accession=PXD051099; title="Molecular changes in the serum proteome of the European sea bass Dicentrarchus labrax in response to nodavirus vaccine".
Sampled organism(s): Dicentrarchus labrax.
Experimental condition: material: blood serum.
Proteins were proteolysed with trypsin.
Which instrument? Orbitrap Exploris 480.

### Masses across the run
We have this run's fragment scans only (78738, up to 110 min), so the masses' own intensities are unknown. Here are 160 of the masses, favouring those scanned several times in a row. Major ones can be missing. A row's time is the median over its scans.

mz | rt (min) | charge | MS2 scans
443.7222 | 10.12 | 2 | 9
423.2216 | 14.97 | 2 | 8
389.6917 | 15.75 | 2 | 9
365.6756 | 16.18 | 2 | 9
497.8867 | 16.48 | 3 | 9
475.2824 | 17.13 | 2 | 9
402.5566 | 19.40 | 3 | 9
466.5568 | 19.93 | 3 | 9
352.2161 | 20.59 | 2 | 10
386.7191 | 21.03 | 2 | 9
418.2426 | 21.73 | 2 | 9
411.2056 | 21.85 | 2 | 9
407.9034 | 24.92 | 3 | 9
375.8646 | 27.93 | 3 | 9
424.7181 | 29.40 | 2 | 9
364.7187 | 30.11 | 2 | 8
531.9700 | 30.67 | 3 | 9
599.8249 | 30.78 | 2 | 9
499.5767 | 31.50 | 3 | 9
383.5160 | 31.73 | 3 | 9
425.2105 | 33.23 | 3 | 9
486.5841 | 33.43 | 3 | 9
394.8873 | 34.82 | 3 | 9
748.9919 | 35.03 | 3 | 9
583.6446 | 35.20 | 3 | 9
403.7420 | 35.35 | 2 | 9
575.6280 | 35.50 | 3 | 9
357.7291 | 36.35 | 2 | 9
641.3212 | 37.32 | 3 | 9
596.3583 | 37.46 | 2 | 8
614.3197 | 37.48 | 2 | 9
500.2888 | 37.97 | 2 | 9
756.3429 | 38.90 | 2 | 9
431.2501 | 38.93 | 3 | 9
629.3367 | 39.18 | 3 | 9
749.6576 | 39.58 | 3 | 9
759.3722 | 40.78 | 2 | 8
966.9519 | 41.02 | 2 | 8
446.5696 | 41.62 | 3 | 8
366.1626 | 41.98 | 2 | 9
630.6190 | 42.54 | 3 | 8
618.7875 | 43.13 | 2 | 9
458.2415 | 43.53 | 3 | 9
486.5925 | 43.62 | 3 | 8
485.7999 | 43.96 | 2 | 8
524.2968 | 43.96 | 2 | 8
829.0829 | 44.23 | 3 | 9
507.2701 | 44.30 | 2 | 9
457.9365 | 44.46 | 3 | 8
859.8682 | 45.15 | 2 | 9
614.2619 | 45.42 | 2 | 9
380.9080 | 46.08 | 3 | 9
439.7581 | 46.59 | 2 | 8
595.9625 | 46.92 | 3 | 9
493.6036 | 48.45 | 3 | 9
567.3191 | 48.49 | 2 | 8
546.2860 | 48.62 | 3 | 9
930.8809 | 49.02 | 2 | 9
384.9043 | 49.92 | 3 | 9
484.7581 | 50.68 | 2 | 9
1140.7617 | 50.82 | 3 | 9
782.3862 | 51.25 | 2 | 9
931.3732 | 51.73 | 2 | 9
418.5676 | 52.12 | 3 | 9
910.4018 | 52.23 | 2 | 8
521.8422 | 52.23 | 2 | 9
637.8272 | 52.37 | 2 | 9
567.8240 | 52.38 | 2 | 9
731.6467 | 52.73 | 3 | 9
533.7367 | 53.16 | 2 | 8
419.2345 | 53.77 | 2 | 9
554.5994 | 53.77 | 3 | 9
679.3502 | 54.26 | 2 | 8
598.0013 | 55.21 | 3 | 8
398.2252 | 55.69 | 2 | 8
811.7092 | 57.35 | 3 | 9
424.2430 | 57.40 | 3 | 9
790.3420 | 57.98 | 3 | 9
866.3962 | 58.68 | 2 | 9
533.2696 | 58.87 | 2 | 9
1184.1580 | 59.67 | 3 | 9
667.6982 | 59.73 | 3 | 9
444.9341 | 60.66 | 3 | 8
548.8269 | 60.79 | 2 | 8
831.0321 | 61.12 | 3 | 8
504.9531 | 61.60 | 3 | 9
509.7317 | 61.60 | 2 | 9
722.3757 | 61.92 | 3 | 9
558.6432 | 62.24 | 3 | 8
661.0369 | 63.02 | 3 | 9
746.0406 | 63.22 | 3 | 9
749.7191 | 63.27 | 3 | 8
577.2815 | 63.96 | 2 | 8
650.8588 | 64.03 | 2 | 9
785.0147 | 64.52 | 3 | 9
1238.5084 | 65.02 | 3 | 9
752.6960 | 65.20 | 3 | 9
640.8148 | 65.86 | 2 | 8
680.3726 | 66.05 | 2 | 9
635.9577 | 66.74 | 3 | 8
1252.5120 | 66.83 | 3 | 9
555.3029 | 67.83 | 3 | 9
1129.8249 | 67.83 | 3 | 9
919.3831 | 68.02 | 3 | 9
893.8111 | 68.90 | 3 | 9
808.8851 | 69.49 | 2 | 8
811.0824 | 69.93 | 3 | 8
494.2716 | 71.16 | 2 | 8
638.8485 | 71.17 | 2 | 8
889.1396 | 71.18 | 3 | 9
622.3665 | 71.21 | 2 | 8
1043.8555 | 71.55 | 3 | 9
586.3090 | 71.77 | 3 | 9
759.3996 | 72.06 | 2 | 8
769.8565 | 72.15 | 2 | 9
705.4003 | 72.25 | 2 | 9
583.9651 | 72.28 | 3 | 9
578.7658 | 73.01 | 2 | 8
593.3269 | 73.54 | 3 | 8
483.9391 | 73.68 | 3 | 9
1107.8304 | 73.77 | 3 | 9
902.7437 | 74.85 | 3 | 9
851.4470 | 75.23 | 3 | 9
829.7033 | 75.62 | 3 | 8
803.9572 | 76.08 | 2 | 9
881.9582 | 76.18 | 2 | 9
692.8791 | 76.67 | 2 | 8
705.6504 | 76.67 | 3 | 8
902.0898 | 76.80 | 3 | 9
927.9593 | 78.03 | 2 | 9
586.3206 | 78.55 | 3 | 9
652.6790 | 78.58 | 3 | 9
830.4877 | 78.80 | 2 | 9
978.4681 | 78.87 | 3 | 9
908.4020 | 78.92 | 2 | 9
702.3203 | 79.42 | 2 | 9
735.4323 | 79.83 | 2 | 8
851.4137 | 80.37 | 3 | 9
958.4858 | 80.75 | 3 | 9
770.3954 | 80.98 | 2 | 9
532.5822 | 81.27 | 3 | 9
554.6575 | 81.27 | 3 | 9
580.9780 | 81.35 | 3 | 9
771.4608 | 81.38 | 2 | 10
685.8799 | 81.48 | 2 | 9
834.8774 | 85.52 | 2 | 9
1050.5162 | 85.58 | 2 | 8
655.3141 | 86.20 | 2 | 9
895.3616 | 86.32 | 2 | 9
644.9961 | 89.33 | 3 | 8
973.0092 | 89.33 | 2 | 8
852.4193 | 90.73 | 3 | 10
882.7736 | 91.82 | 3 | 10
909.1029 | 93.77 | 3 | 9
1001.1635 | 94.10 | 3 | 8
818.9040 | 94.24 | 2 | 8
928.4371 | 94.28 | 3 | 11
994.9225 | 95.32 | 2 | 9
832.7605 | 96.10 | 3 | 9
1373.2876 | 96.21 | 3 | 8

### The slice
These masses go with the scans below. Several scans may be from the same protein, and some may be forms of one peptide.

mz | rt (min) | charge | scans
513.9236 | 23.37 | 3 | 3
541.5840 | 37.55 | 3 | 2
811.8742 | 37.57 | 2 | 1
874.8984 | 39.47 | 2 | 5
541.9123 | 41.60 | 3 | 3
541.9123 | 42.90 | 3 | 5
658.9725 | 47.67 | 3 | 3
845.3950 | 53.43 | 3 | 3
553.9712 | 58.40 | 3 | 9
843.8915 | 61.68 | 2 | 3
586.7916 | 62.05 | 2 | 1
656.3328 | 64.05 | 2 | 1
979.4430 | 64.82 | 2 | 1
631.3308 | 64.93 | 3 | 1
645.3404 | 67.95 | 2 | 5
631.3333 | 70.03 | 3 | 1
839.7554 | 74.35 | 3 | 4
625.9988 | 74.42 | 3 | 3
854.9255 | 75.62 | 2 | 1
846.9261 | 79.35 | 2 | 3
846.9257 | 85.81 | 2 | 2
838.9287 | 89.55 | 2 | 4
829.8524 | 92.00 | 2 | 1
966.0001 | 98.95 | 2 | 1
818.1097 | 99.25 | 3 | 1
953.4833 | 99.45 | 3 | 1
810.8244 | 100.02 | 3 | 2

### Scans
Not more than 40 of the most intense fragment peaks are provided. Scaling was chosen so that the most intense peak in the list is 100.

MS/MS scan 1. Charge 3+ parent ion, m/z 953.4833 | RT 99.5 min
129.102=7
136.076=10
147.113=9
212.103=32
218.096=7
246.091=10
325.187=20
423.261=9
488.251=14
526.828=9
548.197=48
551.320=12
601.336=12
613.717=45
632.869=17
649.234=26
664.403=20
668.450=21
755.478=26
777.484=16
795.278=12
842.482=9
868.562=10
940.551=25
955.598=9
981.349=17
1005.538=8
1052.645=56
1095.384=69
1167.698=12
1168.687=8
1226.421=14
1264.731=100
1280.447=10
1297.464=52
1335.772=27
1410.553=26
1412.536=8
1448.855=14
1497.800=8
Explained peaks: y6 = 668.450; y7 +S = 755.478; y8 +L = 868.562; y9 +S = 955.598; y10 +P = 1052.645; y10++ = 526.828; y14 = 1497.800; b2 +NM = 246.091; a2 = 218.096
Peptide candidates:
* NMDSFIQAVQQVEDSNPSLSPLALVR (strong, 90%)

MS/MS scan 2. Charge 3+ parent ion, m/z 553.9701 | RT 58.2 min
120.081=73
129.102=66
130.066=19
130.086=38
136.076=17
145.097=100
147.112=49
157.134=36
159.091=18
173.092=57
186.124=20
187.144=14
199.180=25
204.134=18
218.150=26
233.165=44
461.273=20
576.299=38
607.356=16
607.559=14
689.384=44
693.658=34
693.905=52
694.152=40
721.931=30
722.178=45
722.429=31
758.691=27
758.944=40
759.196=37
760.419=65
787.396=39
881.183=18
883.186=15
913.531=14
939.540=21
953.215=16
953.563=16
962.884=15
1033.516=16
Explained peaks: y1 +K = 147.112; y2 +G = 204.134; y5 +TGV = 461.273; y6 +D = 576.299; y7 +L = 689.384; y8 +A = 760.419; b6 = 787.396; y1-H2O = 129.102; y1-NH3 = 130.086; y2-H2O = 186.124; imm(W) = 159.091
Peptide candidates:
* LEKTEWIALDTGVGK (very strong, 99%)

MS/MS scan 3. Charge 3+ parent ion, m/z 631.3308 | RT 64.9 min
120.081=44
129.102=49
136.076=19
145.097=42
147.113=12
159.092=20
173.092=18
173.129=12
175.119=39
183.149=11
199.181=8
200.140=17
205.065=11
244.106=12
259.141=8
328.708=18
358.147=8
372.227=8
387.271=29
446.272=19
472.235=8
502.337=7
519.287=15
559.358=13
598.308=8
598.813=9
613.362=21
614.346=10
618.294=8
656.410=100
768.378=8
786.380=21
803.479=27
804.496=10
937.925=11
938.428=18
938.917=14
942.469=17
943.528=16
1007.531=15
Explained peaks: y1 +R = 175.119; y4 +TLG = 446.272; y5 +L = 559.358; y6 +P = 656.410; y6++ = 328.708; y7 +F = 803.479; y9 +GM(+15.99) = 1007.531; b2 +AK = 200.140; b6 = 618.294; b8 +PA = 786.380; b10 +VG = 942.469; b8-H2O = 768.378; internal GM(+15.99) = 205.065; imm(F) = 120.081
Peptide candidates:
* AKMEGTPAVGM(+15.99)FPLTLGR (very strong, 99%)

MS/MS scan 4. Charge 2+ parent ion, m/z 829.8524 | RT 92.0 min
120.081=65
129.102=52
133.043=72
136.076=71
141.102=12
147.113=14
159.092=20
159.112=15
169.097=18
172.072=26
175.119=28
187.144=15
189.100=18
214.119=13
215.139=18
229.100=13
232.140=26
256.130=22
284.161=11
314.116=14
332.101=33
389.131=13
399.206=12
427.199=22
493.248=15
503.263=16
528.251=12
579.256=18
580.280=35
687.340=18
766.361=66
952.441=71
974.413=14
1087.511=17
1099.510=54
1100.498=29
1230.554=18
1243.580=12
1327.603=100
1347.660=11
Explained peaks: y1 +R = 175.119; y2 +G = 232.140; y4 +FN = 493.248; y5 +S = 580.280; y6 +W = 766.361; y7 +W = 952.441; y8 +F = 1099.510; y9 +M = 1230.554; y10 +P = 1327.603; b2 +GN = 172.072; b3 +C(+57.02) = 332.101; internal PM = 229.100; internal C(+57.02)PM = 389.131; imm(F) = 120.081; imm(C(cam)) = 133.043; imm(W) = 159.092
Peptide candidates:
* GNC(+57.02)PMFWWSFNGR (very strong, 99%)

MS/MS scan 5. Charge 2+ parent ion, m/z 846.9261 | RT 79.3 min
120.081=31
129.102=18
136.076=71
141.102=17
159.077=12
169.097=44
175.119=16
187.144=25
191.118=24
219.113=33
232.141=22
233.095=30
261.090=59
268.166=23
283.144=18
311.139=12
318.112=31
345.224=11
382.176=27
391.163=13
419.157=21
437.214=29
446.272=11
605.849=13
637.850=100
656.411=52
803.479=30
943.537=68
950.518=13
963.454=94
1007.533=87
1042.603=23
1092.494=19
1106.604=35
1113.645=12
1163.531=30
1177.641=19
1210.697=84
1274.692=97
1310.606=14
Relative to scan 3, the neutral mass is about 199.13 Da lighter. The peaks in common include scan 3's y1, y4, y6, y7 and y9. Moved by the same mass: scan 3's b6 to 419.157 (b4 here).
Explained peaks: y1 +R = 175.119; y2 +G = 232.141; y3 +L = 345.224; y4 +T = 446.272; y6 +PL = 656.411; y7 +F = 803.479; y8 +M(+15.99) = 950.518; y9 +G = 1007.533; y10 +V = 1106.604; y11 +A = 1177.641; y12 +P = 1274.692; y12++ = 637.850; b2 +ME = 261.090; b3 +G = 318.112; b4 +T = 419.157; y9-CH4SO = 943.537; y10-CH4SO = 1042.603; y11-CH4SO = 1113.645; y12-CH4SO = 1210.697; y12-CH4SO++ = 605.849; a2 = 233.095; a4 = 391.163; internal PA-CO = 141.102; internal GT = 159.077; internal PA = 169.097; internal PAV = 268.166; imm(F) = 120.081
Peptide candidates:
* MEGTPAVGM(+15.99)FPLTLGR (very strong, 99%)

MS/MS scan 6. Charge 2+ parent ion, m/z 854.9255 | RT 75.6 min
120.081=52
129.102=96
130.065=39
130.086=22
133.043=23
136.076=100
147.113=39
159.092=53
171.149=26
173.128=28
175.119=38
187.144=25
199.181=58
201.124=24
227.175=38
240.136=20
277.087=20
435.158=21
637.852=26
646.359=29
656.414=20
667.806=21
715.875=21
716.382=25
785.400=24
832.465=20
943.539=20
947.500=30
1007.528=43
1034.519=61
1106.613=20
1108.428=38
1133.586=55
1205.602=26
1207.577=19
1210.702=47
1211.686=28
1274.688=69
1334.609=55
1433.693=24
Compared with scan 5, the neutral mass is about 16.00 Da heavier. The peaks in common include scan 5's y1, y6, y9, y10, y12 and y12++. Moved by the same mass: scan 5's b2 to 277.087, b4 to 435.158.
Explained peaks: y1 +R = 175.119; y6 = 656.414; y9 +GM(+15.99)F = 1007.528; y10 +V = 1106.613; y12 +PA = 1274.688; y12++ = 637.852; b2 +M(+15.99)E = 277.087; b4 +GT = 435.158; y9-CH4SO = 943.539; y12-CH4SO = 1210.702; imm(F) = 120.081
Peptide candidates:
* M(+15.99)EGTPAVGM(+15.99)FPLTLGR (strong, 90%)

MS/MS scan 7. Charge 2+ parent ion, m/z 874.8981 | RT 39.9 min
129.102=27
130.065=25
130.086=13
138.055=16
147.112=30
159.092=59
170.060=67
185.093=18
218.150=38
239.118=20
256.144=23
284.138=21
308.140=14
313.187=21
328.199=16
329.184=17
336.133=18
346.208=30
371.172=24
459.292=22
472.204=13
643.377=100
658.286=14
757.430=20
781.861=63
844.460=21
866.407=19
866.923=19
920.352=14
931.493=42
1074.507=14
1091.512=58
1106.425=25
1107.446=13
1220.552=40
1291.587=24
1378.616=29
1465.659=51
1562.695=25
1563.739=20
Explained peaks: y1 +K = 147.112; y2 +A = 218.150; y3 +Q = 346.208; y4 +L = 459.292; y6 +PS = 643.377; y7 +N = 757.430; y8 +S = 844.460; y9 +S = 931.493; y10 +C(+57.02) = 1091.512; y11 +E = 1220.552; y12 +A = 1291.587; y13 +S = 1378.616; y14 +S = 1465.659; y15 +P = 1562.695; y15++ = 781.861; b2 +WP = 284.138; b3 +S = 371.172; b6 +SAE = 658.286; b10 = 1106.425; y1-H2O = 129.102; y1-NH3 = 130.086; y3-H2O = 328.199; y3-NH3 = 329.184; y10-NH3 = 1074.507; a2 = 256.144; internal PS = 185.093; internal LQA = 313.187; internal PSSAE = 472.204; imm(W) = 159.092
Peptide candidates:
* WPSSAEC(+57.02)SSNPSLQAK (very strong, 99%)

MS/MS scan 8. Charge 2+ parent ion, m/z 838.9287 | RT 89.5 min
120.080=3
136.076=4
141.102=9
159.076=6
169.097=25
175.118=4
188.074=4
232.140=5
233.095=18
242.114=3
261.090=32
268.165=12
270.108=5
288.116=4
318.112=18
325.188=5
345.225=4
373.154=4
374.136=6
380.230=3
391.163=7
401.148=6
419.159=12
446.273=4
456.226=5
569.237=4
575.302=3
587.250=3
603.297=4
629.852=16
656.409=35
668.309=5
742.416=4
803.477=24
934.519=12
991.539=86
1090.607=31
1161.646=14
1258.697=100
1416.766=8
Against scan 5, this peptide measures about 15.99 Da lighter. Recurring here: scan 5's b3, b4, y1, y2, y3, y4, y6 and y7. Moved by the same mass: that scan's y8 to 934.519, y9 to 991.539, y10 to 1090.607, y11 to 1161.646, y12 to 1258.697.
Explained peaks: y1 +R = 175.118; y2 +G = 232.140; y3 +L = 345.225; y4 +T = 446.273; y6 +PL = 656.409; y7 +F = 803.477; y8 +M = 934.519; y9 +G = 991.539; y10 +V = 1090.607; y11 +A = 1161.646; y12 +P = 1258.697; y12++ = 629.852; y14 +GT = 1416.766; b2 +ME = 261.090; b3 +G = 318.112; b4 +T = 419.159; b6 +PA = 587.250; b4-H2O = 401.148; b6-H2O = 569.237; b7-H2O = 668.309; a2 = 233.095; a4 = 391.163; internal PA-CO = 141.102; internal GT = 159.076; internal PA = 169.097; internal PAV = 268.165; internal PAVG = 325.188; internal PAVGM = 456.226; internal PAVGMF = 603.297; imm(F) = 120.080
Peptide candidates:
* MEGTPAVGMFPLTLGR (very strong, 99%)

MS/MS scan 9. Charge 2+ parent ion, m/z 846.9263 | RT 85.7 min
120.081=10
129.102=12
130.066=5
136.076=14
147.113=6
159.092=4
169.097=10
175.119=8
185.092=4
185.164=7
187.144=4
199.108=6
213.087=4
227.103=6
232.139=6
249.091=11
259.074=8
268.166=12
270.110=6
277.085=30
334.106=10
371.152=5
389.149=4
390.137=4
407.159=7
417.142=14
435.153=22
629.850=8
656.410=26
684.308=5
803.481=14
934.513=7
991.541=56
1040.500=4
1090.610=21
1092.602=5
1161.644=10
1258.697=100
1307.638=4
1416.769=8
Same precursor as scan 5, but 6 min later. A modification may sit on another residue here, which would move the fragments between the two sites. Recurring here: scan 5's y1, y2, y6 and y7.
Explained peaks: y1 +R = 175.119; y2 +G = 232.139; y6 = 656.410; y7 +F = 803.481; y8 +M = 934.513; y9 +G = 991.541; y10 +V = 1090.610; y11 +A = 1161.644; y12 +P = 1258.697; y12++ = 629.850; y14 +GT = 1416.769; b2 +M(+15.99)E = 277.085; b3 +G = 334.106; b4 +T = 435.153; b2-CH4SO = 213.087; b2-H2O = 259.074; b3-CH4SO = 270.110; b4-H2O = 417.142; b7-H2O = 684.308; a2 = 249.091; a4 = 407.159; internal PA = 169.097; internal TP = 199.108; internal PAV = 268.166; imm(F) = 120.081
Peptide candidates:
* M(+15.99)EGTPAVGMFPLTLGR (very strong, 99%)

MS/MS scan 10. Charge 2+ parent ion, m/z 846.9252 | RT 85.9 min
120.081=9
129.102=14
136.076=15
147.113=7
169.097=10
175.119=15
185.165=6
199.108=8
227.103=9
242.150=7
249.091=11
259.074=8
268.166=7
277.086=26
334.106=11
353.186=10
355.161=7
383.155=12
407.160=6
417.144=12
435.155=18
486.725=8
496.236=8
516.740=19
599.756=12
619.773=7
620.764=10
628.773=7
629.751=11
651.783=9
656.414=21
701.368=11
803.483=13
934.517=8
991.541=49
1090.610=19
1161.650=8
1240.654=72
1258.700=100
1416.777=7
The same precursor as scan 5, but 7 min later. A modification may sit on another residue here, which would move the fragments between the two sites. Shared peaks include that scan's y1, y6 and y7.
Explained peaks: y1 +R = 175.119; y6 = 656.414; y7 +F = 803.483; y8 +M = 934.517; y9 +G = 991.541; y10 +V = 1090.610; y11 +A = 1161.650; y12 +P = 1258.700; y14 +GT = 1416.777; b2 +M(+15.99)E = 277.086; b3 +G = 334.106; b4 +T = 435.155; b2-H2O = 259.074; b4-H2O = 417.144; a2 = 249.091; a4 = 407.160; internal PA = 169.097; internal TP = 199.108; internal PAV = 268.166; imm(F) = 120.081
Peptide candidates:
* M(+15.99)EGTPAVGMFPLTLGR (very strong, 99%)

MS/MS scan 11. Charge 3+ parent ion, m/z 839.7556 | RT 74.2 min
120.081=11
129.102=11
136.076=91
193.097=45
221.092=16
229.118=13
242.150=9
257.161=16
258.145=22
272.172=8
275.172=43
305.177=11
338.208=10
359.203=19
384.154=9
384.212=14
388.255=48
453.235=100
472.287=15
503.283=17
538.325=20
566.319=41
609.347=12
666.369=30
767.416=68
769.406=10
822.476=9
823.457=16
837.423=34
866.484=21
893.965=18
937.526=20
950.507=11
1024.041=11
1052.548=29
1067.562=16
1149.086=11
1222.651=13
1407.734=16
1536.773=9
Explained peaks: y2 +PR = 272.172; y3 +S = 359.203; y4 +I = 472.287; y5 +H = 609.347; y5++ = 305.177; y6 +G = 666.369; y7 +T = 767.416; y7++ = 384.212; y8 +V = 866.484; y9 +A = 937.526; y10 +D = 1052.548; y12 +GL = 1222.651; y14 +GQ = 1407.734; y15 +E = 1536.773; y16++ +H = 837.423; y17++ +L = 893.965; y18++ +I = 950.507; y19++ +F = 1024.041; y20++ +S = 1067.562; y21++ +Y = 1149.086; b2 +GY = 221.092; b3 +Y = 384.154; a2 = 193.097; internal LD = 229.118; internal VTG = 258.145; imm(F) = 120.081; imm(Y) = 136.076
Peptide candidates:
* GYYSFILHEGQGLDAVTGHISPR (very strong, 99%)

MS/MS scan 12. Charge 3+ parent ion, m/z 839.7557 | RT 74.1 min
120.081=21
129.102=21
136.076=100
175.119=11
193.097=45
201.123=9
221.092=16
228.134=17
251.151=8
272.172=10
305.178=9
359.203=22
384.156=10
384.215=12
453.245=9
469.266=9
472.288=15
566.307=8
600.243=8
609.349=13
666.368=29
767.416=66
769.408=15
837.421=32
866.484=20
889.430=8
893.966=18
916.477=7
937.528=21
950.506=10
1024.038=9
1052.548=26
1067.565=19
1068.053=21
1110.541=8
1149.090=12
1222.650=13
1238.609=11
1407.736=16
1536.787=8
Same precursor as scan 11 and at about the same time. Recurring here: scan 11's y14, y15, y16++, y17++, y18++, y19++, y20++ and y21++.
Explained peaks: y1 +R = 175.119; y2 +P = 272.172; y3 +S = 359.203; y4 +I = 472.288; y5 +H = 609.349; y5++ = 305.178; y6 +G = 666.368; y7 +T = 767.416; y7++ = 384.215; y8 +V = 866.484; y9 +A = 937.528; y9++ = 469.266; y10 +D = 1052.548; y12 +GL = 1222.650; y14 +GQ = 1407.736; y15 +E = 1536.787; y16++ +H = 837.421; y17++ +L = 893.966; y18++ +I = 950.506; y19++ +F = 1024.038; y20++ +S = 1067.565; y21++ +Y = 1149.090; b2 +GY = 221.092; b3 +Y = 384.156; y4-NH3++ = 228.134; b5-H2O = 600.243; a2 = 193.097; internal VT = 201.123; internal LH = 251.151; imm(F) = 120.081; imm(Y) = 136.076
Peptide candidates:
* GYYSFILHEGQGLDAVTGHISPR (very strong, 99%)

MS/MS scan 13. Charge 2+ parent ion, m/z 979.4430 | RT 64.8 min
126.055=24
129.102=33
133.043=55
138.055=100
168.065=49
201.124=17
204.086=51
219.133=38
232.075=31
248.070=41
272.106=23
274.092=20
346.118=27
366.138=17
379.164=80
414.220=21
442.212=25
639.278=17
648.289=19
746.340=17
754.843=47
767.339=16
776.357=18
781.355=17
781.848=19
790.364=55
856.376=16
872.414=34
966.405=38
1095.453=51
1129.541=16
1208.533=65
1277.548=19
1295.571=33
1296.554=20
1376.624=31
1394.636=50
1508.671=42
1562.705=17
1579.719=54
Explained peaks: y2 +SL = 219.133; y3 +C(+57.02) = 379.164; y10 = 1129.541; b2 +C(+39.99)K = 272.106; b4 +GL = 442.212; b9 = 966.405; b10 +E = 1095.453; b11 +L = 1208.533; b12 +S = 1295.571; b12++ = 648.289; b13 +V = 1394.636; b14 +N = 1508.671; b14++ = 754.843; b15 +A = 1579.719; b15++ = 790.364; y2-H2O = 201.124; b12-H2O = 1277.548; b12-H2O++ = 639.278; b13-H2O = 1376.624; b14-NH3++ = 746.340; b15-NH3 = 1562.705; b15-H2O++ = 781.355; b15-NH3++ = 781.848; internal AC(+57.02) = 232.075; internal C(+57.02)S = 248.070; internal NAC(+57.02) = 346.118; imm(C(cam)) = 133.043
Peptide candidates:
* C(+39.99)KGLSDNAHELSVNAC(+57.02)SL (moderate, 70%)

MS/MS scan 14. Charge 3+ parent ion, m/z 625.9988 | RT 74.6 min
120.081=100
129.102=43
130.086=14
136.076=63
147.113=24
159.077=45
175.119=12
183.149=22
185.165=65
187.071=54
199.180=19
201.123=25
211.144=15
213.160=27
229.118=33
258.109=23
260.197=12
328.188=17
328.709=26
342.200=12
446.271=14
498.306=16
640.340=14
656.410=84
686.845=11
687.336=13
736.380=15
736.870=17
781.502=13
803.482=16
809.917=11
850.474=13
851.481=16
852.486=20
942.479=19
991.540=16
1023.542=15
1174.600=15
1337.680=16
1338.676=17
Compared with scan 3, this peptide measures about 16.00 Da lighter. Shared peaks include scan 3's b10, y1, y4, y6, y6++ and y7. Shifted by that mass: scan 3's y9 to 991.540.
Explained peaks: y1 +R = 175.119; y4 +TLG = 446.271; y6 +PL = 656.410; y6++ = 328.709; y7 +F = 803.482; y9 +GM = 991.540; b10 = 942.479; imm(F) = 120.081
Peptide candidates:
* AKMEGTPAVGMFPLTLGR (strong, 90%)

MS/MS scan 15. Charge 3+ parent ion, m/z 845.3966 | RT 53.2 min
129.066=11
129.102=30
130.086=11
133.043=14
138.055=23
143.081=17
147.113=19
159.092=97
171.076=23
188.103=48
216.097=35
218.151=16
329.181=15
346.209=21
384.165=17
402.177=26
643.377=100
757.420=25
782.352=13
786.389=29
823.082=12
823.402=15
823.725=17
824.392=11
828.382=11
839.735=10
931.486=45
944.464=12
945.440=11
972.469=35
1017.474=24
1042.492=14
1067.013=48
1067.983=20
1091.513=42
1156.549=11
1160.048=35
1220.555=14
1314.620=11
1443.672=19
Compared with scan 7, the neutral mass is about 785.39 Da heavier. The peaks in common include scan 7's y1, y2, y3, y6, y7, y9, y10 and y11. Shifted by that mass: that scan's b3 to 1156.549 (b9 here), b6 to 1443.672 (b12 here).
Explained peaks: y1 +K = 147.113; y2 +A = 218.151; y3 +Q = 346.209; y6 +PSL = 643.377; y7 +N = 757.420; y9 +SS = 931.486; y10 +C(+57.02) = 1091.513; y11 +E = 1220.555; y18++ = 1017.474; y19++ +V = 1067.013; y20++ +W = 1160.048; b2 +NT = 216.097; b3 +W = 402.177; b6 +VER = 786.389; b7 +W = 972.469; b9 +PS = 1156.549; b11 +SA = 1314.620; b12 +E = 1443.672; y1-H2O = 129.102; y1-NH3 = 130.086; y3-NH3 = 329.181; b3-H2O = 384.165; a2 = 188.103; imm(C(cam)) = 133.043; imm(W) = 159.092
Peptide candidates:
* NTWVERWPSSAEC(+57.02)SSNPSLQAK (very strong, 99%)

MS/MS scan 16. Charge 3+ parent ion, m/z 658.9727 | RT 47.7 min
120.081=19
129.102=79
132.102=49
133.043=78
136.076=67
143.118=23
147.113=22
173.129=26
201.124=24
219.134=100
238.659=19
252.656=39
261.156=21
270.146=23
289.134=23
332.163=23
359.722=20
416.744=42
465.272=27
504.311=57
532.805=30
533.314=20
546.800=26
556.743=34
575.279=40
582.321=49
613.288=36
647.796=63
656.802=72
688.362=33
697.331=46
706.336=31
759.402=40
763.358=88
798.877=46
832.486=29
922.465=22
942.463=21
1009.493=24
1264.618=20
Explained peaks: y1 +L = 132.102; y2 +S = 219.134; b2 +C(+57.02)K = 289.134; b10++ = 556.743; b11++ +L = 613.288; b12++ +S = 656.802; b13++ +V = 706.336; b14++ +N = 763.358; b15++ +A = 798.877; y2-H2O = 201.124; b12-H2O++ = 647.796; b13-H2O++ = 697.331; a1 = 133.043
Peptide candidates:
* C(+57.02)KGLSDNAHELSVNAC(+57.02)SL (very strong, 98%)

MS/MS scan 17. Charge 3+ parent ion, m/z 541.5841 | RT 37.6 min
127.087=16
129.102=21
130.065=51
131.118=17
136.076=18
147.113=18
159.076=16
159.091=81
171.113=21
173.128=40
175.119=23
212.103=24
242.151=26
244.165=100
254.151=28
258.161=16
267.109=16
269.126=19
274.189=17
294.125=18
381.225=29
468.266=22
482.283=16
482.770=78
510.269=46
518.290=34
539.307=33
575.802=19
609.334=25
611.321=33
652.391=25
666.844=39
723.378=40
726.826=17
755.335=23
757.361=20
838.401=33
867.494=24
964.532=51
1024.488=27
Explained peaks: y1 +K = 147.113; y2 +P = 244.165; y3 +H = 381.225; y4 +E = 510.269; y5 +V = 609.334; y6 +N = 723.378; y7 +D = 838.401; y8 +W = 1024.488; y12++ = 726.826; y13++ +G = 755.335; b2 +LG = 171.113; y1-H2O = 129.102; internal GPN = 269.126; imm(W) = 159.091
Peptide candidates:
* LGPNGC(+57.02)WDNVEHPK (very strong, 99%)

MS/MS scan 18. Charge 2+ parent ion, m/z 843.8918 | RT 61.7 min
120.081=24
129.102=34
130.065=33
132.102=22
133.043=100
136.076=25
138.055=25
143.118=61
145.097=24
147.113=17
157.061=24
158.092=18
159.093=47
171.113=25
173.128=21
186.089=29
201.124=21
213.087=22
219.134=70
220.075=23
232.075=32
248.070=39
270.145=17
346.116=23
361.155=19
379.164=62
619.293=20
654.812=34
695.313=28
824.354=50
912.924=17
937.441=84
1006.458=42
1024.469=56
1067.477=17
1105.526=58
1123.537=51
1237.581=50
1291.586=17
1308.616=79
Relative to scan 16, the neutral mass is about 288.13 Da lighter. Shared peaks include scan 16's y1 and y2. Moved by the same mass, divided by the ion's charge: that scan's b14++ to 619.293 (b12++ here), b15++ to 654.812 (b13++ here).
Explained peaks: y1 +L = 132.102; y2 +S = 219.134; y3 +C(+57.02) = 379.164; b2 +GL = 171.113; b7 = 695.313; b8 +E = 824.354; b9 +L = 937.441; b10 +S = 1024.469; b11 +V = 1123.537; b12 +N = 1237.581; b12++ = 619.293; b13 +A = 1308.616; b13++ = 654.812; y2-H2O = 201.124; y3-H2O = 361.155; b10-H2O = 1006.458; b11-H2O = 1105.526; b13-NH3 = 1291.586; a2 = 143.118; internal NA-CO = 158.092; internal NA = 186.089; internal C(+57.02)S-CO = 220.075; internal AC(+57.02) = 232.075; internal C(+57.02)S = 248.070; internal NAC(+57.02) = 346.116; imm(C(cam)) = 133.043
Peptide candidates:
* GLSDNAHELSVNAC(+57.02)SL (very strong, 99%)

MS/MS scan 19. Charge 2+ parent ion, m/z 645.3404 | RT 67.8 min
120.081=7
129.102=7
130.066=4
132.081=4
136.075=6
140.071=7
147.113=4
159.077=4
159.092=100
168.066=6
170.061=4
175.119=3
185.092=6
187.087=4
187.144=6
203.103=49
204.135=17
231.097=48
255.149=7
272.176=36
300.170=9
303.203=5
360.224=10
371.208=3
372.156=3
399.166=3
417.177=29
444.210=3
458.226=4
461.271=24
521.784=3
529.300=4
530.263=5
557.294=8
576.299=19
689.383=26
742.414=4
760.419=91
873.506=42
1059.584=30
Relative to scan 2, this peptide measures about 370.22 Da lighter. The peaks in common include that scan's y1, y2, y5, y6, y7 and y8. Shifted by that mass: that scan's b6 to 417.177 (b3 here).
Explained peaks: y1 +K = 147.113; y2 +G = 204.135; y3 +V = 303.203; y4 +G = 360.224; y5 +T = 461.271; y6 +D = 576.299; y7 +L = 689.383; y8 +A = 760.419; y9 +I = 873.506; y10 +W = 1059.584; b2 +TE = 231.097; b3 +W = 417.177; b4 +I = 530.263; y1-H2O = 129.102; y8-H2O = 742.414; y10-NH3++ = 521.784; b3-H2O = 399.166; a2 = 203.103; internal TG = 159.077; internal WI-CO = 272.176; internal WI = 300.170; internal WIA = 371.208; imm(W) = 159.092
Peptide candidates:
* TEWIALDTGVGK (very strong, 99%)

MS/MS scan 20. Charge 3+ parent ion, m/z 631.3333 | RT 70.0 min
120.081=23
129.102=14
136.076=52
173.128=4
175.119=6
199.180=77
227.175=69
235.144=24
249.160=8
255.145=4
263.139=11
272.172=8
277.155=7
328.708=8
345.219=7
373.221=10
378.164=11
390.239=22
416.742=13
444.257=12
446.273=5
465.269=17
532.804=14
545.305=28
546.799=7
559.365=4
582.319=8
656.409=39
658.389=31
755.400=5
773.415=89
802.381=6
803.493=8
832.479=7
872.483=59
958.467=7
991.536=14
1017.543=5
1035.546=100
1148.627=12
The same precursor as scan 3, but 5 min later. A modification may sit on another residue here, which would move the fragments between the two sites. The peaks in common include that scan's y1, y4, y5, y6, y6++ and y7.
Explained peaks: y1 +R = 175.119; y3 +LG = 345.219; y4 +T = 446.273; y5 +L = 559.365; y6 +P = 656.409; y6++ = 328.708; y7 +F = 803.493; y9 +GM = 991.536; y15++ = 773.415; b8 = 802.381; b10 +VG = 958.467; imm(F) = 120.081
Peptide candidates:
* AKM(+15.99)EGTPAVGMFPLTLGR (very strong, 99%)
Probable second peptide in the scan: ILYVDLTATPR/2 at m/z 631.36, with b2 = 227.175; y2 = 272.172; y3 = 373.221; b3 = 390.239; y4 = 444.257; y5 = 545.305; y6 = 658.389; y8 = 872.483; y9 = 1035.546; y10 = 1148.627

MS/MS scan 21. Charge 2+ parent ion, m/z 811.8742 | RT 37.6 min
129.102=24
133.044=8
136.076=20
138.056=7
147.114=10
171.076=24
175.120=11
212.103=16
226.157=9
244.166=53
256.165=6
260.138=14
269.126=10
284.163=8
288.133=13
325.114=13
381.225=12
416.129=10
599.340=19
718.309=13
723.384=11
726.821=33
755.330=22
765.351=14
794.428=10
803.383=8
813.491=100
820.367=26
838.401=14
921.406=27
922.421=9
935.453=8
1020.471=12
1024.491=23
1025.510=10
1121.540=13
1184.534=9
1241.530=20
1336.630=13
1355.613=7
Same neutral mass as scan 17, at another charge and at about the same time. Recurring here: scan 17's y1, y2, y3, y6, y7, y8, y12++ and y13++.
Explained peaks: y1 +K = 147.114; y2 +P = 244.166; y3 +H = 381.225; y6 +NVE = 723.384; y7 +D = 838.401; y8 +W = 1024.491; y9 +C(+57.02) = 1184.534; y10 +G = 1241.530; y12++ +PN = 726.821; y13++ +G = 755.330; y1-H2O = 129.102; y2-H2O = 226.157; y12-NH3++ = 718.309; internal GPN = 269.126; imm(C(cam)) = 133.044
Peptide candidates:
* LGPNGC(+57.02)WDNVEHPK (very strong, 99%)

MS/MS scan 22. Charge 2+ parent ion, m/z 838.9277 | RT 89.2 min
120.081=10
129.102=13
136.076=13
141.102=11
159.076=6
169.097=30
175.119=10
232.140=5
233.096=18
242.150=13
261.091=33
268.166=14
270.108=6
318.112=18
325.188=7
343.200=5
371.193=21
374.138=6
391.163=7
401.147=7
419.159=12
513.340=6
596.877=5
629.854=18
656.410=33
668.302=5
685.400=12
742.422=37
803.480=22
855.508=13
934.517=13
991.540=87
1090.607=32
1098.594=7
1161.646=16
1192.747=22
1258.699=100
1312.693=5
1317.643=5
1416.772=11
Same precursor as scan 8 and at about the same time. Recurring here: that scan's y7, y8, y9, y10, y11, y12, y12++ and y14.
Explained peaks: y1 +R = 175.119; y2 +G = 232.140; y6 = 656.410; y7 +F = 803.480; y8 +M = 934.517; y9 +G = 991.540; y10 +V = 1090.607; y11 +A = 1161.646; y12 +P = 1258.699; y12++ = 629.854; y14 +GT = 1416.772; b2 +ME = 261.091; b3 +G = 318.112; b4 +T = 419.159; b4-H2O = 401.147; b7-H2O = 668.302; a2 = 233.096; a4 = 391.163; internal PA-CO = 141.102; internal GT = 159.076; internal PA = 169.097; internal PAV = 268.166; internal PAVG = 325.188; imm(F) = 120.081
Peptide candidates:
* MEGTPAVGMFPLTLGR (very strong, 99%)

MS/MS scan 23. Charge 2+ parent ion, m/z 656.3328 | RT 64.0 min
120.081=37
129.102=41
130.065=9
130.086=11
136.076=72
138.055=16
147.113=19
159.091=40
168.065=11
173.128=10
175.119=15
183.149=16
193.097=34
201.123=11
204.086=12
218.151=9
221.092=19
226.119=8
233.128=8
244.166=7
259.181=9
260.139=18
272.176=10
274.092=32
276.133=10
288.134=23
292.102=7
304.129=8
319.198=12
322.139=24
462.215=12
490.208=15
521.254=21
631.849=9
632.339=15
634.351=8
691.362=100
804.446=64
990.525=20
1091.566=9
Explained peaks: y1 +K = 147.113; y2 +A = 218.151; y3 +T = 319.198; y5 +SD = 521.254; y7 +GI = 691.362; y8 +I = 804.446; y9 +W = 990.525; y10 +T = 1091.566; b2 +GY = 221.092; b3 +T = 322.139; y1-H2O = 129.102; y1-NH3 = 130.086; y2-NH3 = 201.123; b3-H2O = 304.129; b4-H2O = 490.208; a2 = 193.097; internal TW-CO = 260.139; internal TW = 288.134; imm(Y) = 136.076; imm(W) = 159.091
Peptide candidates:
* GYTWIGISDTAK (very strong, 99%)

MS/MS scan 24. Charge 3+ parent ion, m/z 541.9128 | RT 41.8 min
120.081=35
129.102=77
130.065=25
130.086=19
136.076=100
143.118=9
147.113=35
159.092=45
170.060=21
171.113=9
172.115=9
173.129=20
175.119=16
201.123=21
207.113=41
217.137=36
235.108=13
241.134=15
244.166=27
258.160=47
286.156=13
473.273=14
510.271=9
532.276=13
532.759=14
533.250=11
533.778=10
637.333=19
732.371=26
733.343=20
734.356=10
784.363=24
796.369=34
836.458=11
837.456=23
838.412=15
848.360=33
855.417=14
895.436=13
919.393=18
Against scan 21, the neutral mass is about 0.98 Da heavier. Recurring here: scan 21's y1, y2 and y7.
Explained peaks: y1 +K = 147.113; y2 +P = 244.166; y4 +EH = 510.271; y7 +DNV = 838.412; b2 +LG = 171.113; y1-H2O = 129.102; y1-NH3 = 130.086; a2 = 143.118; imm(W) = 159.092
Peptide candidates:
* LGPN(+0.98)GC(+57.02)WDNVEHPK (moderate, 70%)

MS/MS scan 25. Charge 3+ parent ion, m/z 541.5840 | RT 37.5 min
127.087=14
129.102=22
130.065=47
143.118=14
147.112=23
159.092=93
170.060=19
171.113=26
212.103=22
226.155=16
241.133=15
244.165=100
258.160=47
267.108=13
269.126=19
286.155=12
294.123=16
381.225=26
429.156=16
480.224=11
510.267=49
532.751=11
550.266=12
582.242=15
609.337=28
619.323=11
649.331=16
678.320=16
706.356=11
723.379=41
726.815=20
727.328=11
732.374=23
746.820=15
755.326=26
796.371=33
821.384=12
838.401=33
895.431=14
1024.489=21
Same precursor as scan 17 and at about the same time. Shared peaks include scan 17's y3, y4, y5, y6, y7, y8, y12++ and y13++.
Explained peaks: y1 +K = 147.112; y2 +P = 244.165; y3 +H = 381.225; y4 +E = 510.267; y5 +V = 609.337; y6 +N = 723.379; y7 +D = 838.401; y8 +W = 1024.489; y12++ = 726.815; y13++ +G = 755.326; b2 +LG = 171.113; y1-H2O = 129.102; y2-H2O = 226.155; y6-NH3 = 706.356; y7-NH3 = 821.384; y13-NH3++ = 746.820; b6-NH3 = 582.242; a2 = 143.118; internal PN = 212.103; internal EH = 267.108; internal GPN = 269.126; internal PNGC(+57.02) = 429.156; internal NVEH = 480.224; imm(W) = 159.092
Peptide candidates:
* LGPNGC(+57.02)WDNVEHPK (very strong, 99%)

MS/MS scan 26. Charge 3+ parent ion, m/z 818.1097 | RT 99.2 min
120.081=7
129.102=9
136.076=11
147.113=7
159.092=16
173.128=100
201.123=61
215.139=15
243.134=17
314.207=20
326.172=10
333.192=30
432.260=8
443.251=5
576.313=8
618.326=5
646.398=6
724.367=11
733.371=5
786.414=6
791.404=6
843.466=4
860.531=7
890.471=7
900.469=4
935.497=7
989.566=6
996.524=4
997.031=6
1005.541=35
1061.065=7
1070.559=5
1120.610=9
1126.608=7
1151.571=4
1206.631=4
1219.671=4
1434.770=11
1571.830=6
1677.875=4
Explained peaks: y1 +K = 147.113; y2 +W = 333.192; y3 +V = 432.260; y5 +TL = 646.398; y7 +TL = 860.531; y8 +E = 989.566; y9 +M = 1120.610; y10 +V = 1219.671; y12 +SQ = 1434.770; y13 +H = 1571.830; y13++ = 786.414; y15++ +DL = 900.469; y17++ +PL = 1005.541; y19++ +LE = 1126.608; b2 +SI = 201.123; b3 +L = 314.207; b4 +E = 443.251; y1-H2O = 129.102; y17-H2O++ = 996.524; y17-NH3++ = 997.031; y18-H2O++ = 1061.065; a2 = 173.128; internal TL = 215.139; internal LE = 243.134; internal PLD = 326.172; internal PLDLH = 576.313; imm(W) = 159.092
Peptide candidates:
* SILEPLDLHSQVMETLTLVWK (very strong, 99%)

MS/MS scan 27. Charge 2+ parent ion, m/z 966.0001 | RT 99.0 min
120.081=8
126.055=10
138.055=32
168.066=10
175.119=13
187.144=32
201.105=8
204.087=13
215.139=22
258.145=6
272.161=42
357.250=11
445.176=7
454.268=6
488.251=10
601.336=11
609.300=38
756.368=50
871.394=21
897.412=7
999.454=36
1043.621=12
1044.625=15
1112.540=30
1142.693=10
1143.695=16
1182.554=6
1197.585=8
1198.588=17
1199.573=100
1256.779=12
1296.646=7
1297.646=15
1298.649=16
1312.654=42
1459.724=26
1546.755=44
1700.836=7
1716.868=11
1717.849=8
Explained peaks: y1 +R = 175.119; y5 = 609.300; y6 +F = 756.368; y7 +D = 871.394; y8 +Q = 999.454; y9 +L = 1112.540; y10 +S = 1199.573; y11 +L = 1312.654; y12 +F = 1459.724; y13 +S = 1546.755; y15 +GL = 1716.868; b2 +TL = 215.139; b3 +G = 272.161; y10-NH3 = 1182.554; b5-H2O = 454.268; b6-H2O = 601.336; a2 = 187.144; internal GLS = 258.145; imm(F) = 120.081
Peptide candidates:
* TLGLSFLSLQDFPSSYR (very strong, 99%)

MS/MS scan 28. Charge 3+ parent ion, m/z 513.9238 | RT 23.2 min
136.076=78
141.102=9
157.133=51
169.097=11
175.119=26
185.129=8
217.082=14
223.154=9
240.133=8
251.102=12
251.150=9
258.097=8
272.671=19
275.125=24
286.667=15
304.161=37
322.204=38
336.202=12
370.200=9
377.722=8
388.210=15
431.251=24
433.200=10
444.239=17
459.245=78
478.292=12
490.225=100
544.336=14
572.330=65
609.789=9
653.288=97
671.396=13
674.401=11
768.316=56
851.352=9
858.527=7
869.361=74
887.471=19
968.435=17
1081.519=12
Explained peaks: y1 +R = 175.119; y2 +E = 304.161; y3 +E = 433.200; y4 +G = 490.225; y5 +Y = 653.288; y6 +D = 768.316; y7 +T = 869.361; y8 +V = 968.435; y9 +I = 1081.519; y10++ +H = 609.789; b2 +AI = 185.129; b4 +HH = 459.245; b5 +I = 572.330; b5++ = 286.667; b6 +V = 671.396; b6++ = 336.202; b8 +TD = 887.471; b8++ = 444.239; y7-H2O = 851.352; b7-H2O++ = 377.722; a2 = 157.133; a4 = 431.251; a5 = 544.336; internal TD = 217.082; internal IH-CO = 223.154; internal IH = 251.150; internal HH = 275.125; internal IHH = 388.210; imm(Y) = 136.076
Peptide candidates:
* AIHHIVTDYGEER (very strong, 99%)

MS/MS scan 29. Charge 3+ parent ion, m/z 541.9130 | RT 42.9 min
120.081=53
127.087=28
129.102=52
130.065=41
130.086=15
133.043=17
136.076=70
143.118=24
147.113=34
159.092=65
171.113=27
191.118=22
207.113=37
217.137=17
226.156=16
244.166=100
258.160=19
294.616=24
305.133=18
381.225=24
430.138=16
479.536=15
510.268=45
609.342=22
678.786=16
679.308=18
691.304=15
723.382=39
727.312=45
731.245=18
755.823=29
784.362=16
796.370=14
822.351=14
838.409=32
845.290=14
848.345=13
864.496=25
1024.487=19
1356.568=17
Relative to scan 21, the neutral mass is about 0.98 Da heavier. The peaks in common include that scan's y1, y2, y3, y6, y7 and y8. Moved by the same mass, divided by the ion's charge: that scan's y12++ to 727.312, y13++ to 755.823.
Explained peaks: y1 +K = 147.113; y2 +P = 244.166; y3 +H = 381.225; y3++ = 191.118; y4 +E = 510.268; y5 +V = 609.342; y6 +N = 723.382; y7 +D = 838.409; y8 +W = 1024.487; y11 +N(+0.98)GC(+57.02) = 1356.568; y11++ = 678.786; y12++ +P = 727.312; y13++ +G = 755.823; b2 +LG = 171.113; y1-H2O = 129.102; y1-NH3 = 130.086; y2-H2O = 226.156; a2 = 143.118; internal PN(+0.98)GC(+57.02) = 430.138; internal PN(+0.98)GC(+57.02)WD = 731.245; imm(C(cam)) = 133.043; imm(W) = 159.092
Peptide candidates:
* LGPN(+0.98)GC(+57.02)WDNVEHPK (very strong, 98%)

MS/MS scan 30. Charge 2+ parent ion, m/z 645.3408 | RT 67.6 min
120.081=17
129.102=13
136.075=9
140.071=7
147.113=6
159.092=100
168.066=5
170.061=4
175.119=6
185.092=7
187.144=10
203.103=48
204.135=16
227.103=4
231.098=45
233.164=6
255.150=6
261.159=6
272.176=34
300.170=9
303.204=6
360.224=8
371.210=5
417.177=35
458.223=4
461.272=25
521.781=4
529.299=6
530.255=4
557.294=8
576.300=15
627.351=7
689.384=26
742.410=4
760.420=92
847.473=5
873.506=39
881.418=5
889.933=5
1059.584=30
Same precursor as scan 19 and at about the same time. The peaks in common include scan 19's y3, y4, y5, y6, y7, y8, y9 and y10.
Explained peaks: y1 +K = 147.113; y2 +G = 204.135; y3 +V = 303.204; y4 +G = 360.224; y5 +T = 461.272; y6 +D = 576.300; y7 +L = 689.384; y8 +A = 760.420; y9 +I = 873.506; y10 +W = 1059.584; b2 +TE = 231.098; b3 +W = 417.177; y1-H2O = 129.102; y8-H2O = 742.410; y10-NH3++ = 521.781; a2 = 203.103; internal WI-CO = 272.176; internal WI = 300.170; internal WIA = 371.210; imm(W) = 159.092
Peptide candidates:
* TEWIALDTGVGK (very strong, 99%)

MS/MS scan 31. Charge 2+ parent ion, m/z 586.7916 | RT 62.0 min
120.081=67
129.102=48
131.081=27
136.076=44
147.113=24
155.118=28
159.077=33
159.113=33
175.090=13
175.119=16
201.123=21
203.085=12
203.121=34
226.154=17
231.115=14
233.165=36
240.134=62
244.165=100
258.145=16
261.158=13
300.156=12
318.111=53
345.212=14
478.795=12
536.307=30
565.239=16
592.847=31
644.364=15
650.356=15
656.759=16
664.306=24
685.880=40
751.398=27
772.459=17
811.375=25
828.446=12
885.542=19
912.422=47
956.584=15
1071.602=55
Explained peaks: y1 +R = 175.119; y4 +C(+57.02)ET = 565.239; y5 +V = 664.306; y6 +F = 811.375; y7 +T = 912.422; b2 +LF = 261.158; a2 = 233.165; imm(F) = 120.081
Peptide candidates:
* LFTFVC(+57.02)ETR (very strong, 99%)
Probable second peptide in the scan: ASVMADIDALKADITPK/3 at m/z 586.98, with y1 = 147.113; b2 = 159.077; y2 = 244.165; b3 = 258.145; y3 = 345.212; y6 = 644.364; y7 = 772.459; y8 = 885.542; y10 = 1071.602

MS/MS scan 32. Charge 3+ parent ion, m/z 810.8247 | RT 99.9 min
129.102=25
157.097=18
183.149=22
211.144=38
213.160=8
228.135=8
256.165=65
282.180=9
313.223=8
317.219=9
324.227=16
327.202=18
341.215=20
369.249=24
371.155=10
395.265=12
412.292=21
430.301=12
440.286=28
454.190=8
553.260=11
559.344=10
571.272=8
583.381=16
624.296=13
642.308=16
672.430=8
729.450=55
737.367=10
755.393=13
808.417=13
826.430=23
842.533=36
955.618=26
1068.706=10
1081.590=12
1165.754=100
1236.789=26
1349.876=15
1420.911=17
Explained peaks: y3 +GLK = 317.219; y4 +L = 430.301; y5 +E = 559.344; y6 +I = 672.430; y7 +G = 729.450; y8 +L = 842.533; y9 +L = 955.618; y10 +L = 1068.706; y11 +P = 1165.754; y11++ = 583.381; y12 +A = 1236.789; y13 +L = 1349.876; y14 +A = 1420.911; b2 +GV = 157.097; b3 +V = 256.165; b4 +L = 369.249; b5 +A = 440.286; b12 = 1081.590; y4-H2O = 412.292; a2 = 129.102; internal PL-CO = 183.149; internal PL = 211.144; internal VL = 213.160; internal LAP = 282.180; internal PLL = 324.227; internal PDGT = 371.155; internal LAPL = 395.265; internal PDGTTV = 571.272
Peptide candidates:
* GVVLAPDGTTVALAPLLLGIELGLK (very strong, 99%)

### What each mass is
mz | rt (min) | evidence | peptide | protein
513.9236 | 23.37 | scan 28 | AIHHIVTDYGEER | pglyrp2
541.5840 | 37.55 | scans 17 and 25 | LGPNGC(+57.02)WDNVEHPK | pglyrp2
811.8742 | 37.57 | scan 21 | LGPNGC(+57.02)WDNVEHPK | pglyrp2
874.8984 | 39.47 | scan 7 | WPSSAEC(+57.02)SSNPSLQAK | Complement component c3b, tandem duplicate 1 (A0A8C4GSL5)
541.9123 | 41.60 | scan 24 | LGPN(+0.98)GC(+57.02)WDNVEHPK (uncertain) | pglyrp2, if the peptide is right
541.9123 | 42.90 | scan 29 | LGPN(+0.98)GC(+57.02)WDNVEHPK | pglyrp2
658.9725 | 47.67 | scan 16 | C(+57.02)KGLSDNAHELSVNAC(+57.02)SL | Complement component c3b, tandem duplicate 1 (A0A8C4GSL5)
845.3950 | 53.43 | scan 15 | NTWVERWPSSAEC(+57.02)SSNPSLQAK | Complement component c3b, tandem duplicate 1 (A0A8C4GSL5)
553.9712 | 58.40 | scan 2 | LEKTEWIALDTGVGK | pglyrp2
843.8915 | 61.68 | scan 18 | GLSDNAHELSVNAC(+57.02)SL | Complement component c3b, tandem duplicate 1 (A0A8C4GSL5)
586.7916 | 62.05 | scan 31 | LFTFVC(+57.02)ETR | C-type lectin domain-containing protein (A0A8P4GDC9)
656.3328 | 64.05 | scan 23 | GYTWIGISDTAK | C-type lectin domain-containing protein (A0A8P4GDC9)
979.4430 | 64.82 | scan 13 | C(+39.99)KGLSDNAHELSVNAC(+57.02)SL (uncertain) | Complement component c3b, tandem duplicate 1 (A0A8C4GSL5), if the peptide is right
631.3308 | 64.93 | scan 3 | AKMEGTPAVGM(+15.99)FPLTLGR | pglyrp2
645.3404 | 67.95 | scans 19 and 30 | TEWIALDTGVGK | pglyrp2
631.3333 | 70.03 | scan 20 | AKM(+15.99)EGTPAVGMFPLTLGR | pglyrp2
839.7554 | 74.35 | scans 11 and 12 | GYYSFILHEGQGLDAVTGHISPR | pglyrp2
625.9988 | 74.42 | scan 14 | AKMEGTPAVGMFPLTLGR | pglyrp2
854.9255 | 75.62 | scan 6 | M(+15.99)EGTPAVGM(+15.99)FPLTLGR | pglyrp2
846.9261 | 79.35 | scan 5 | MEGTPAVGM(+15.99)FPLTLGR | pglyrp2
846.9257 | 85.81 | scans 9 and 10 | M(+15.99)EGTPAVGMFPLTLGR | pglyrp2
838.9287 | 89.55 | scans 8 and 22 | MEGTPAVGMFPLTLGR | pglyrp2
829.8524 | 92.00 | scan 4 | GNC(+57.02)PMFWWSFNGR | C-type lectin domain-containing protein (A0A8P4GDC9)
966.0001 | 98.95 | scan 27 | TLGLSFLSLQDFPSSYR | pglyrp2
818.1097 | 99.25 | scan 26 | SILEPLDLHSQVMETLTLVWK | pglyrp2
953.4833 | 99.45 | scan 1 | NMDSFIQAVQQVEDSNPSLSPLALVR | pglyrp2
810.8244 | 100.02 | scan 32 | GVVLAPDGTTVALAPLLLGIELGLK | pglyrp2

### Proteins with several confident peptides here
- Scans 1, 2, 3, 5, 6, 8, 9, 10, 11, 12, 14, 17, 19, 20, 21, 22, 25, 26, 27, 28, 29, 30 and 32: 11 peptides of N-acetylmuramoyl-L-alanine amidase (pglyrp2, A0A8P4G1N3). These scans cover residues 31-56, 103-189, 236-258 and 265-300 of its 485 residues. Scan 24 may belong here too.
- Scans 4, 23 and 31: 3 peptides of C-type lectin domain-containing protein (A0A8P4GDC9). These scans cover residues 58-70, 119-130 and 180-188 of its 192 residues.
- Scans 7, 15, 16 and 18: 4 peptides of Complement component c3b, tandem duplicate 1 (LOC127354096, A0A8C4GSL5). These scans cover residues 1745-1784 of its 1784 residues. Scan 13 may belong here too.